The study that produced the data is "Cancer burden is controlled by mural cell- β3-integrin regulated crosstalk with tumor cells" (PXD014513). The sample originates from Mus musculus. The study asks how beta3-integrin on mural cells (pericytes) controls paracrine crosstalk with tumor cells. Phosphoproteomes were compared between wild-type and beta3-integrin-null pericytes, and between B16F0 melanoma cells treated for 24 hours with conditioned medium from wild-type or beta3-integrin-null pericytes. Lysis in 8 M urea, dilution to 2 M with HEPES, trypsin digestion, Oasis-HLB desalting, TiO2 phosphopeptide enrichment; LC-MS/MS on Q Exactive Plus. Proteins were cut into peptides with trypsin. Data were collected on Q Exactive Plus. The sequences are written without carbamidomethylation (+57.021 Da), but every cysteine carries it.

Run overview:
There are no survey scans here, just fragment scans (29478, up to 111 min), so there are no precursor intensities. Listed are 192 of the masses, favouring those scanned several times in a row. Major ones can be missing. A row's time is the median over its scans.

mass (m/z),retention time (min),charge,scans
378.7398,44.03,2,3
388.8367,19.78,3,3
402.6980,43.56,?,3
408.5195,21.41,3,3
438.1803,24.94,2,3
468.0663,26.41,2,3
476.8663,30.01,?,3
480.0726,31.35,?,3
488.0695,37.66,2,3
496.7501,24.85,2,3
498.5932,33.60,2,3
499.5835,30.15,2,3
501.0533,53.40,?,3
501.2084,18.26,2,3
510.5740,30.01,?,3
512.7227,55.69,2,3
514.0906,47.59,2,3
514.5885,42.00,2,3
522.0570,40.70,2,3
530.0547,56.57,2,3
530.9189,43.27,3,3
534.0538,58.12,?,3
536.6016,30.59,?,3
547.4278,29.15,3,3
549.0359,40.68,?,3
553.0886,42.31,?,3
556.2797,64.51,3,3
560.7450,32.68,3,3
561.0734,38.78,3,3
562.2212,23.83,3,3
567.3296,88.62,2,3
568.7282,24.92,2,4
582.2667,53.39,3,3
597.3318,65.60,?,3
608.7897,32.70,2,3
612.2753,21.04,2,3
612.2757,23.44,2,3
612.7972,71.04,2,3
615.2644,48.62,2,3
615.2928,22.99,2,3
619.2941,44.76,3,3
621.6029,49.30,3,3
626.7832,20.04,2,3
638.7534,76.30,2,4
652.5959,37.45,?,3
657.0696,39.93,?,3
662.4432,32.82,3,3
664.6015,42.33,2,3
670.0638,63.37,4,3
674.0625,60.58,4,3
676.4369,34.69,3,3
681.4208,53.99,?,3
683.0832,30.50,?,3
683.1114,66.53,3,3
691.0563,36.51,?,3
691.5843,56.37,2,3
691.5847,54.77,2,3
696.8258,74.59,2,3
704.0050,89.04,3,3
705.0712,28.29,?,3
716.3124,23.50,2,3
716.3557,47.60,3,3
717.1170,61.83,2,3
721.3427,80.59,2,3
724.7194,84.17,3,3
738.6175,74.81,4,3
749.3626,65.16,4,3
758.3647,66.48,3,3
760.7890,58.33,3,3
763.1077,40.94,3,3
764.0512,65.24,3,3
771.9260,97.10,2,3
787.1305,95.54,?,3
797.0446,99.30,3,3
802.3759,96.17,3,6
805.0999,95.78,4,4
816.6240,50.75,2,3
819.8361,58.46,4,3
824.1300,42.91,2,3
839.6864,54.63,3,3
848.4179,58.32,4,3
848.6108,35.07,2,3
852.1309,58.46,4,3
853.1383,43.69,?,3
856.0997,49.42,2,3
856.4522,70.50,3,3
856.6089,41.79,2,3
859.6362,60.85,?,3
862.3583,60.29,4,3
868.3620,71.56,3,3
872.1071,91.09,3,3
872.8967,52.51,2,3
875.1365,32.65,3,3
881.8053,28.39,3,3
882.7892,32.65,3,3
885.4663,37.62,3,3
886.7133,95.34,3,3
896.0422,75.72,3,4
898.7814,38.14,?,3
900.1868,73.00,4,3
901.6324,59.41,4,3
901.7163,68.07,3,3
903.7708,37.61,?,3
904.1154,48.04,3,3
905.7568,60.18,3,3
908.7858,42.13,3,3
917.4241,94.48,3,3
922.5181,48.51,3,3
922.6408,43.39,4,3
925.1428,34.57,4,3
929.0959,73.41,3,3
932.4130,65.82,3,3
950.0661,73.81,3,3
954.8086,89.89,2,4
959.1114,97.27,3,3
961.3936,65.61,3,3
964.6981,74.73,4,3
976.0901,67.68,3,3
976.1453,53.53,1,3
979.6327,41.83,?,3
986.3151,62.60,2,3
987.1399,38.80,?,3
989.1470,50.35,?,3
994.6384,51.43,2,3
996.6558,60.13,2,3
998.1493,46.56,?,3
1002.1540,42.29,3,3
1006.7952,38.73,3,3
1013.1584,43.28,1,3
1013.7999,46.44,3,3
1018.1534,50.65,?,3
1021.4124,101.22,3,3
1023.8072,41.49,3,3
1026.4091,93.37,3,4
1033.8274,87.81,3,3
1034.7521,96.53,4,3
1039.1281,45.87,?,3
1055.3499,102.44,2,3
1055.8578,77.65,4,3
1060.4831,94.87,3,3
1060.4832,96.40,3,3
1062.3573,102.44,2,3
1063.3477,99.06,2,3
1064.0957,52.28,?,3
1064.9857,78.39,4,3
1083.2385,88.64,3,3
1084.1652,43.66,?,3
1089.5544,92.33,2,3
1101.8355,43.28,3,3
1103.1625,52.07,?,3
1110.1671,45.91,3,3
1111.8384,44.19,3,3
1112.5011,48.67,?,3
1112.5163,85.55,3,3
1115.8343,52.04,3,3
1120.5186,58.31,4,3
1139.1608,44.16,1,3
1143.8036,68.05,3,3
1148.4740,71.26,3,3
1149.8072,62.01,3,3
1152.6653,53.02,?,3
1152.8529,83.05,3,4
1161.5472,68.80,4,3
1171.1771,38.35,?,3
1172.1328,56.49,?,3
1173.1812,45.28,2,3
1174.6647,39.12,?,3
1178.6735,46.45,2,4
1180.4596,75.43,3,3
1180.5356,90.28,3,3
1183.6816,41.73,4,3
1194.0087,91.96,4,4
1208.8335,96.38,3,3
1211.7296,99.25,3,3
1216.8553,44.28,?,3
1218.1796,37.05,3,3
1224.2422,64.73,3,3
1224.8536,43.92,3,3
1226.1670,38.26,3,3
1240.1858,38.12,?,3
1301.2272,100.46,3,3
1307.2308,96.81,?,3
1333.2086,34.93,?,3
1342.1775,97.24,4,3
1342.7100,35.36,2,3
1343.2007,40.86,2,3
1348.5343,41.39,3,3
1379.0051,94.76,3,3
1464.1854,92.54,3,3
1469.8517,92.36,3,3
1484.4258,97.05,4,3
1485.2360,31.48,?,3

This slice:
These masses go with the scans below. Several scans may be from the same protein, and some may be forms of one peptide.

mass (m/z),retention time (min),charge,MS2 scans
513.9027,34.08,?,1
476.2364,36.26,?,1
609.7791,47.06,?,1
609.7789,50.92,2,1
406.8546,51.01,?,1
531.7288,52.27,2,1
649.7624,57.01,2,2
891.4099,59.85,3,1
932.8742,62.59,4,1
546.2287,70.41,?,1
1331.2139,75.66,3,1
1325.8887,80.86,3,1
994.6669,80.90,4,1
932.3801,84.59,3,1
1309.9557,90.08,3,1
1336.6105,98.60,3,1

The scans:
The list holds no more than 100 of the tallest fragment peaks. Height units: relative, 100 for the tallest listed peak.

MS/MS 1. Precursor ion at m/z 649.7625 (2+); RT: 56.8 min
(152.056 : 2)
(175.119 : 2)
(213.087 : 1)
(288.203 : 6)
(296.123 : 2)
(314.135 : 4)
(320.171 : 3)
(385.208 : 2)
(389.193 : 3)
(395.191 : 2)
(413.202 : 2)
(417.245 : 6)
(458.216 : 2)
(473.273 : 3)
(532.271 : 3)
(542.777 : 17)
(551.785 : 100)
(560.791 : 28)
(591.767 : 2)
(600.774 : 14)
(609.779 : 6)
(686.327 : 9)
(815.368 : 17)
Fragment annotation:
| m/z | ion |
|---|---|
| 175.119 | y1 |
| 288.203 | y2 |
| 320.171 | b2 |
| 389.193 | b3-H3PO4 |
| 417.245 | y3 |
| 532.271 | y4 |
| 600.774 | p-H3PO4++ |
Call: RYS[Phospho]S[Phospho]LDELR
Estimated probability: 0.98
From: Gag protein (gag, Q7TQ39)

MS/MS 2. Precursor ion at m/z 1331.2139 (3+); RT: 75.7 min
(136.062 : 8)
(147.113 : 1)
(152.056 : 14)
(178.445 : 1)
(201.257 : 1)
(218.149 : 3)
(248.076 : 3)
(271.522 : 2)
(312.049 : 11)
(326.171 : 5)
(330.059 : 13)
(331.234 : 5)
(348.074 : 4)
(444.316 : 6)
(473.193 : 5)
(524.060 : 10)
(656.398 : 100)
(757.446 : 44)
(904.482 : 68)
Fragment annotation:
| m/z | ion |
|---|---|
| 147.113 | y1 |
| 218.149 | y2 |
| 326.171 | int. PDI |
| 331.234 | y3 |
| 444.316 | y4 |
| 656.398 | y6 |
| 757.446 | y7 |
| 904.482 | y8 |
Call: IDEPNT[Phospho]PYHNMIGDDEDAYSDSEGNEVM[Oxidation]TPDILAK
Estimated probability: 0.25
Runners-up: IDEPNTPYHNMIGDDEDAYSDS[Phospho]EGNEVM[Oxidation]TPDILAK 0.10; IDEPNTPYHNMIGDDEDAYS[Phospho]DSEGNEVM[Oxidation]TPDILAK 0.10; IDEPNT[Phospho]PYHNM[Oxidation]IGDDEDAYSDSEGNEVMTPDILAK 0.10
The fragments leave the site open.
From: Protein phosphatase inhibitor 2 (Ppp1r2, Q9DCL8), if the peptide is right

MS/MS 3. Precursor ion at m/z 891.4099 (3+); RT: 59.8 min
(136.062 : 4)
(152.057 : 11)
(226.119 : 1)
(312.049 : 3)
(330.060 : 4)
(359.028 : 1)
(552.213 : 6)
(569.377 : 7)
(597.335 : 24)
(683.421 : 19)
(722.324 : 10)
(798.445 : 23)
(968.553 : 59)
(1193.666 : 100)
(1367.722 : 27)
Fragment annotation:
| m/z | ion |
|---|---|
| 226.119 | int. PQ |
| 552.213 | b10++ |
| 569.377 | y5 |
| 597.335 | y11++ |
| 683.421 | y6 |
| 722.324 | b7-H3PO4 |
| 798.445 | y7 |
| 968.553 | y9 |
| 1193.666 | y11 |
| 1367.722 | y13 |
Call: TQAQHSS[Phospho]PGEMASSPQGLDNPALLR
Estimated probability: 0.55
Runners-up: T[Phospho]QAQHSSPGEMASSPQGLDNPALLR 0.20; TQAQHS[Phospho]SPGEMASSPQGLDNPALLR 0.15
The fragments leave the site open.
From: Protein DDI1 homolog 2 (Ddi2, A2ADY9)

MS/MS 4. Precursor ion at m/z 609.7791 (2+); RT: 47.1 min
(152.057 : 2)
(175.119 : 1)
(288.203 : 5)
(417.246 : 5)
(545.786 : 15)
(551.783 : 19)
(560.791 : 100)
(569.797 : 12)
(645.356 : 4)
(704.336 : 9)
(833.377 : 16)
Relative to scan 1, the neutral mass is about 79.97 Da lighter. Recurring here: scan 1's y1, y2 and y3.
Fragment annotation:
| m/z | ion |
|---|---|
| 175.119 | y1 |
| 288.203 | y2 |
| 417.246 | y3 |
| 560.791 | p-H3PO4++ |
| 645.356 | y5 |
| 704.336 | b6-H3PO4 |
| 833.377 | b7-H3PO4 |
Call: RYSS[Phospho]LDELR
Estimated probability: 0.55
Runners-up: RYS[Phospho]SLDELR 0.40
The fragments leave the site open.
From: Gag protein (gag, Q7TQ39)

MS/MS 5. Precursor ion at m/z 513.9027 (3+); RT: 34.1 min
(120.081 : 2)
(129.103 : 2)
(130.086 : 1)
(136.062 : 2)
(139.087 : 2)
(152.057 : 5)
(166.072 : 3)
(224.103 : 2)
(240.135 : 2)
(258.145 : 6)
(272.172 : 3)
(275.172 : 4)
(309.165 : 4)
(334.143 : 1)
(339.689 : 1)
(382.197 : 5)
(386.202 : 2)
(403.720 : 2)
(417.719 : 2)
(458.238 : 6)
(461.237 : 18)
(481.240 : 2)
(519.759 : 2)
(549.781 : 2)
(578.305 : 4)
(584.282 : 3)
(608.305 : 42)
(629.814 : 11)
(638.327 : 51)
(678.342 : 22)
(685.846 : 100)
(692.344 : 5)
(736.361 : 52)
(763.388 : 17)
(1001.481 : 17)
Fragment annotation:
| m/z | ion |
|---|---|
| 120.081 | imm. F |
| 129.103 | y1-H2O |
| 130.086 | y1-NH3 |
| 224.103 | b3-H3PO4 |
| 258.145 | y2-NH3 |
| 275.172 | y2 |
| 334.143 | int. FGE |
| 382.197 | b8-H3PO4++ |
| 386.202 | y3-H2O |
| 417.719 | b9-H3PO4++ |
| 458.238 | y13+++ |
| 461.237 | y4 |
| 519.759 | b11-H3PO4++ |
| 578.305 | b6-H3PO4 |
| 584.282 | b12-H3PO4++ |
| 608.305 | y5 |
| 629.814 | y12-NH3++ |
| 638.327 | y12++ |
| 678.342 | y13-NH3++ |
| 736.361 | y7 |
| 763.388 | b8-H3PO4 |
Call: S[Phospho]PGRPTQGAFGEQK
Estimated probability: 0.99
From: Transcriptional activator GLI3 (Gli3, Q61602)

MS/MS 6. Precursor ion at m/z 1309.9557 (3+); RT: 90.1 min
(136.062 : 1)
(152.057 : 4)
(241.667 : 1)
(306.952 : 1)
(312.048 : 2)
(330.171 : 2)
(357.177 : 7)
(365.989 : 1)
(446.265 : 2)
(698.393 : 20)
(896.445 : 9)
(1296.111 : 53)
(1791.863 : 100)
Fragment annotation:
| m/z | ion |
|---|---|
| 357.177 | b3 |
| 698.393 | y7 |
| 896.445 | y17++ |
| 1791.863 | y17 |
Call: LQDISELLATGVGLS[Phospho]DSEVEPDGEHNTTELPQAVAGR
Estimated probability: 0.15
Runners-up: LQDISELLATGVGLSDS[Phospho]EVEPDGEHNTTELPQAVAGR 0.15; LQDIS[Phospho]ELLATGVGLSDSEVEPDGEHNTTELPQAVAGR 0.15; LQDISELLAT[Phospho]GVGLSDSEVEPDGEHNTTELPQAVAGR 0.10
The fragments leave the site open.
From: Suppressor of SWI4 1 homolog (Ppan, Q91YU8), if the peptide is right

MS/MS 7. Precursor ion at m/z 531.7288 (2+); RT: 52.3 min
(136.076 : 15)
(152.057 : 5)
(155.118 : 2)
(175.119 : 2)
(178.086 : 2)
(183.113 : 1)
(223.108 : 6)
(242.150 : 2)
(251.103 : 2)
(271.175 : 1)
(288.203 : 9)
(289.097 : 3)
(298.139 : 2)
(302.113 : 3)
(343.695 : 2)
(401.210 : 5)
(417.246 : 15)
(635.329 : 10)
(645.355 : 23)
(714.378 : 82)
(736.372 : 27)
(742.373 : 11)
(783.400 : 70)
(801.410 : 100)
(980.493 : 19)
Against scan 1, the neutral mass is about 236.07 Da lighter. The peaks in common include that scan's y1, y2 and y3.
Fragment annotation:
| m/z | ion |
|---|---|
| 136.076 | imm. Y |
| 175.119 | y1 |
| 223.108 | a2 |
| 251.103 | b2 |
| 271.175 | y2-NH3 |
| 288.203 | y2 |
| 401.210 | y7-H3PO4++ |
| 417.246 | y3 |
| 645.355 | y5 |
| 714.378 | y6-H3PO4 |
| 801.410 | y7-H3PO4 |
Call: YSS[Phospho]LDELR
Estimated probability: 0.99
From: Gag protein (gag, Q7TQ39)

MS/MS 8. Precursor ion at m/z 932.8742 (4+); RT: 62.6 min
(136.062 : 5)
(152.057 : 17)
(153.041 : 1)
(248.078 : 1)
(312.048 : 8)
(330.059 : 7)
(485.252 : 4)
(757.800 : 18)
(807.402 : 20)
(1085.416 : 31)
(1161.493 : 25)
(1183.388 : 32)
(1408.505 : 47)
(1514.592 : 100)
Fragment annotation:
| m/z | ion |
|---|---|
| 485.252 | y3 |
| 757.800 | y12++ |
| 1085.416 | b11-H3PO4 |
| 1183.388 | b11 |
| 1408.505 | b14 |
| 1514.592 | y12 |
Call: ARADGDS[Phospho]DAEDPGAPPEAVGAGQPEDEEDDAEYFR
Estimated probability: 0.60
From: Suppressor of SWI4 1 homolog (Ppan, Q91YU8), if the peptide is right

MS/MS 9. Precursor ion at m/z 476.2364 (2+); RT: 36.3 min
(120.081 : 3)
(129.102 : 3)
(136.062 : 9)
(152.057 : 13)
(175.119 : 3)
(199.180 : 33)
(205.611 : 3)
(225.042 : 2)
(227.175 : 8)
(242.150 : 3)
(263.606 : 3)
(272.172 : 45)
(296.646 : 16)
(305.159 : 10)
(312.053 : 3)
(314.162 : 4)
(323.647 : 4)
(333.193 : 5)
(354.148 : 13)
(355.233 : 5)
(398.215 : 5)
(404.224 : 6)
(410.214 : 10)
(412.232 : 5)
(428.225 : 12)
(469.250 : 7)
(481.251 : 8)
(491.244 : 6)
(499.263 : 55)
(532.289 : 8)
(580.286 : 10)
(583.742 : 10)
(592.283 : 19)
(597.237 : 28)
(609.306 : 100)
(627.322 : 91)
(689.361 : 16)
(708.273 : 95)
Fragment annotation:
| m/z | ion |
|---|---|
| 175.119 | y1 |
| 199.180 | a2 |
| 227.175 | b2 |
| 242.150 | int. LQ |
| 263.606 | y4++ |
| 272.172 | y2 |
| 314.162 | y6-H3PO4++ |
| 354.148 | y6-H2O++ |
| 355.233 | b3 |
| 428.225 | y4-H3PO4 |
| 499.263 | y5-H3PO4 |
| 597.237 | y5 |
| 627.322 | y6-H3PO4 |
| 708.273 | y6-NH3 |
Call: LLQASS[Phospho]PR
Estimated probability: 0.90
Runners-up: LLQAS[Phospho]SPR 0.10
The fragments leave the site open.
From: TATA box-binding protein-associated factor RNA polymerase I subunit C (Taf1c, Q6PDZ2)

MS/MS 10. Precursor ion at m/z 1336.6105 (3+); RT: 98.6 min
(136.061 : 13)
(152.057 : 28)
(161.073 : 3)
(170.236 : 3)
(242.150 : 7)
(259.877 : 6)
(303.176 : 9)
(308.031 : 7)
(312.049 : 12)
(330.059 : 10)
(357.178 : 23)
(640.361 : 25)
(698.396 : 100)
Fragment annotation: none
Call: no confident match

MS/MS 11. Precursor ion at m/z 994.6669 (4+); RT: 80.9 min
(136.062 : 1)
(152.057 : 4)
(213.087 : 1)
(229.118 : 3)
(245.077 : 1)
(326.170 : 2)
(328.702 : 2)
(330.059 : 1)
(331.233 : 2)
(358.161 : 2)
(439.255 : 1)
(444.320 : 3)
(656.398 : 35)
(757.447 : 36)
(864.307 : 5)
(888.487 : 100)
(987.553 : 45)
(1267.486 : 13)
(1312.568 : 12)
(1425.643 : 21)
Fragment annotation:
| m/z | ion |
|---|---|
| 213.087 | int. PD |
| 229.118 | b2 |
| 245.077 | int. DE |
| 326.170 | int. PDI |
| 328.702 | y6++ |
| 331.233 | y3 |
| 358.161 | b3 |
| 439.255 | int. PDIL |
| 444.320 | y4 |
| 656.398 | y6 |
| 757.447 | y7 |
| 888.487 | y8 |
| 987.553 | y9 |
| 1267.486 | y23-NH3++ |
| 1312.568 | b11 |
| 1425.643 | b12 |
Call: IDEPNTPYHNMIGDDEDAYS[Phospho]DSEGNEVMTPDILAK
Estimated probability: 0.45
Runners-up: IDEPNTPYHNMIGDDEDAYSDS[Phospho]EGNEVMTPDILAK 0.45
The fragments leave the site open.
From: Protein phosphatase inhibitor 2 (Ppp1r2, Q9DCL8)

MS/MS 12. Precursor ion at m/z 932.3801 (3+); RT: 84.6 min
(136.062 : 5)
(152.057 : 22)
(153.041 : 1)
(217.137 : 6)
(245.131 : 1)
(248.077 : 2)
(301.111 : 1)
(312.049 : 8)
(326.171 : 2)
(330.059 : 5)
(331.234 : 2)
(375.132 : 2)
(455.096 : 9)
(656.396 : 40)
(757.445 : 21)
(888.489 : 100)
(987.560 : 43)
Fragment annotation:
| m/z | ion |
|---|---|
| 217.137 | a2 |
| 245.131 | b2 |
| 326.171 | int. PDI |
| 331.234 | y3 |
| 656.396 | y6 |
| 757.445 | y7 |
| 888.489 | y8 |
| 987.560 | y9 |
Call: MIGDDEDAYSDS[Phospho]EGNEVMTPDILAK
Estimated probability: 0.35
Runners-up: MIGDDEDAYS[Phospho]DSEGNEVMTPDILAK 0.30; MIGDDEDAY[Phospho]SDSEGNEVMTPDILAK 0.20
The fragments leave the site open.
From: Protein phosphatase inhibitor 2 (Ppp1r2, Q9DCL8)

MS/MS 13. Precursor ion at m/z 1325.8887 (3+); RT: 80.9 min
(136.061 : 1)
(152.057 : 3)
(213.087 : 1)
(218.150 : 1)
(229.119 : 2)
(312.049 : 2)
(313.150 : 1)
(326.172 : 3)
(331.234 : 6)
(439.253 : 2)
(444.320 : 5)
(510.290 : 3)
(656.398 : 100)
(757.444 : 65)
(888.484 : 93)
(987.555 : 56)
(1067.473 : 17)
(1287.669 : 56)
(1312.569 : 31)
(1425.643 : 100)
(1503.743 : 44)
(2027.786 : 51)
Fragment annotation:
| m/z | ion |
|---|---|
| 213.087 | int. PD |
| 218.150 | y2 |
| 229.119 | b2 |
| 313.150 | int. PNT |
| 326.172 | int. PDI |
| 331.234 | y3 |
| 439.253 | int. PDIL |
| 444.320 | y4 |
| 510.290 | int. PDILA |
| 656.398 | y6 |
| 757.444 | y7 |
| 888.484 | y8 |
| 987.555 | y9 |
| 1067.473 | b9 |
| 1287.669 | y12 |
| 1312.569 | b11 |
| 1425.643 | b12 |
| 1503.743 | y14 |
Call: IDEPNTPYHNMIGDDEDAYS[Phospho]DSEGNEVMTPDILAK
Estimated probability: 0.60
Runners-up: IDEPNTPYHNMIGDDEDAY[Phospho]SDSEGNEVMTPDILAK 0.15; IDEPNTPYHNMIGDDEDAYSDS[Phospho]EGNEVMTPDILAK 0.10
The fragments leave the site open.
From: Protein phosphatase inhibitor 2 (Ppp1r2, Q9DCL8)

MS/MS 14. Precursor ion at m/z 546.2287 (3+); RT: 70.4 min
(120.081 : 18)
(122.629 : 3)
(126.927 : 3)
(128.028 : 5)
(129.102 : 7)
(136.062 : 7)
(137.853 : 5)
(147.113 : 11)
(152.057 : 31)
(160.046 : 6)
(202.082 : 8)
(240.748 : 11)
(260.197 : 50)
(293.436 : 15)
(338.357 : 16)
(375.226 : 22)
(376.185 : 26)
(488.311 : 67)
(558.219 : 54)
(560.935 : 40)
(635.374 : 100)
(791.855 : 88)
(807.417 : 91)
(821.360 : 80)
Fragment annotation:
| m/z | ion |
|---|---|
| 120.081 | imm. F |
| 129.102 | y1-H2O |
| 147.113 | y1 |
| 202.082 | b2 |
| 260.197 | y2 |
| 375.226 | y3 |
| 376.185 | int. DFL |
| 488.311 | y4 |
| 558.219 | b6-H3PO4 |
| 635.374 | y5 |
| 807.417 | y7 |
Call: SNS[Phospho]SEASSGDFLDLK
Estimated probability: 0.40
Runners-up: SNSS[Phospho]EASSGDFLDLK 0.30; S[Phospho]NSSEASSGDFLDLK 0.15; SNSSEAS[Phospho]SGDFLDLK 0.05
The fragments leave the site open.
From: Jupiter microtubule associated homolog 1 (Jpt1, P97825)

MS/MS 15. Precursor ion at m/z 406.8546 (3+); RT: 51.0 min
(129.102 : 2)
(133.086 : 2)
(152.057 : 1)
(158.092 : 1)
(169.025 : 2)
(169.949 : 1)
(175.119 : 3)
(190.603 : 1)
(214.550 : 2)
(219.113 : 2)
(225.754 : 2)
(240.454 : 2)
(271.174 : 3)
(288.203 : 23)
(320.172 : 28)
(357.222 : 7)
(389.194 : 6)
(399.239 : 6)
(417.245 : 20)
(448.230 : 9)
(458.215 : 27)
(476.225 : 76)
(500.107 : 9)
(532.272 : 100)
Relative to scan 1, this peptide measures about 79.97 Da lighter. Recurring here: that scan's b2, y1, y2, y3 and y4.
Fragment annotation:
| m/z | ion |
|---|---|
| 158.092 | y1-NH3 |
| 175.119 | y1 |
| 271.174 | y2-NH3 |
| 288.203 | y2 |
| 320.172 | b2 |
| 389.194 | b3-H3PO4 |
| 399.239 | y3-H2O |
| 417.245 | y3 |
| 476.225 | b4-H3PO4 |
| 532.272 | y4 |
Call: RYS[Phospho]SLDELR
Estimated probability: 0.75
Runners-up: RYSS[Phospho]LDELR 0.25
The fragments leave the site open.
From: Gag protein (gag, Q7TQ39)

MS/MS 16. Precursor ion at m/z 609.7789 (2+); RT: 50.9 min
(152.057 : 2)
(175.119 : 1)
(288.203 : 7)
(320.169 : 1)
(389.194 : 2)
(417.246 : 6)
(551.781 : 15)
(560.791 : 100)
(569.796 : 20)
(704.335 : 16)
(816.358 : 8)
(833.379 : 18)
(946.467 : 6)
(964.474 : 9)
Relative to scan 1, this peptide measures about 79.97 Da lighter. Shared peaks include scan 1's b2, y1, y2 and y3.
Fragment annotation:
| m/z | ion |
|---|---|
| 175.119 | y1 |
| 288.203 | y2 |
| 320.169 | b2 |
| 389.194 | b3-H3PO4 |
| 417.246 | y3 |
| 560.791 | p-H3PO4++ |
| 704.335 | b6-H3PO4 |
| 833.379 | b7-H3PO4 |
| 946.467 | b8-H3PO4 |
| 964.474 | y8-H3PO4 |
Call: RYS[Phospho]SLDELR
Estimated probability: 0.65
Runners-up: RYSS[Phospho]LDELR 0.30
The fragments leave the site open.
From: Gag protein (gag, Q7TQ39)

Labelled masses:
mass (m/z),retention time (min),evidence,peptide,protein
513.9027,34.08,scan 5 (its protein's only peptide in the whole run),S[Phospho]PGRPTQGAFGEQK,Gli3 (rests on one peptide)
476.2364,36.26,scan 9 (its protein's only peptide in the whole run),LLQASS[Phospho]PR (site uncertain),Taf1c (rests on one peptide)
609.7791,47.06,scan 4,RYSS[Phospho]LDELR (site uncertain),gag
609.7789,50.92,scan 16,RYS[Phospho]SLDELR (site uncertain),gag
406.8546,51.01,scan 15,RYS[Phospho]SLDELR (site uncertain),gag
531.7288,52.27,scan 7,YSS[Phospho]LDELR,gag
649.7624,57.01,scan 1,RYS[Phospho]S[Phospho]LDELR,gag
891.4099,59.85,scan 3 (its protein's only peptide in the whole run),TQAQHSS[Phospho]PGEMASSPQGLDNPALLR (site uncertain),Ddi2 (rests on one peptide)
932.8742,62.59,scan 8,ARADGDS[Phospho]DAEDPGAPPEAVGAGQPEDEEDDAEYFR (uncertain),"Ppan, if the peptide is right"
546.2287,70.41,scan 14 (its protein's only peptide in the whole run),SNS[Phospho]SEASSGDFLDLK (site uncertain),Jpt1 (rests on one peptide)
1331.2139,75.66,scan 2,IDEPNT[Phospho]PYHNMIGDDEDAYSDSEGNEVM[Oxidation]TPDILAK (only a guess),"Ppp1r2, if the peptide is right"
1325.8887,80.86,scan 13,IDEPNTPYHNMIGDDEDAYS[Phospho]DSEGNEVMTPDILAK (site uncertain),Ppp1r2
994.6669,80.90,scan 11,IDEPNTPYHNMIGDDEDAYS[Phospho]DSEGNEVMTPDILAK (site uncertain),Ppp1r2
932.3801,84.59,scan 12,MIGDDEDAYSDS[Phospho]EGNEVMTPDILAK (site uncertain),Ppp1r2
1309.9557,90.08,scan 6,LQDISELLATGVGLS[Phospho]DSEVEPDGEHNTTELPQAVAGR (only a guess),"Ppan, if the peptide is right"
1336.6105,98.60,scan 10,unknown,-

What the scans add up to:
- Scans 1, 4, 7, 15 and 16: 2 peptides of Gag protein (gag, Q7TQ39). These scans cover residues 112-120 of its 586 residues.
- Scans 11, 12 and 13: 2 peptides of Protein phosphatase inhibitor 2 (Ppp1r2, Q9DCL8). These scans cover residues 69-103 of its 206 residues. Scan 2 may belong here too.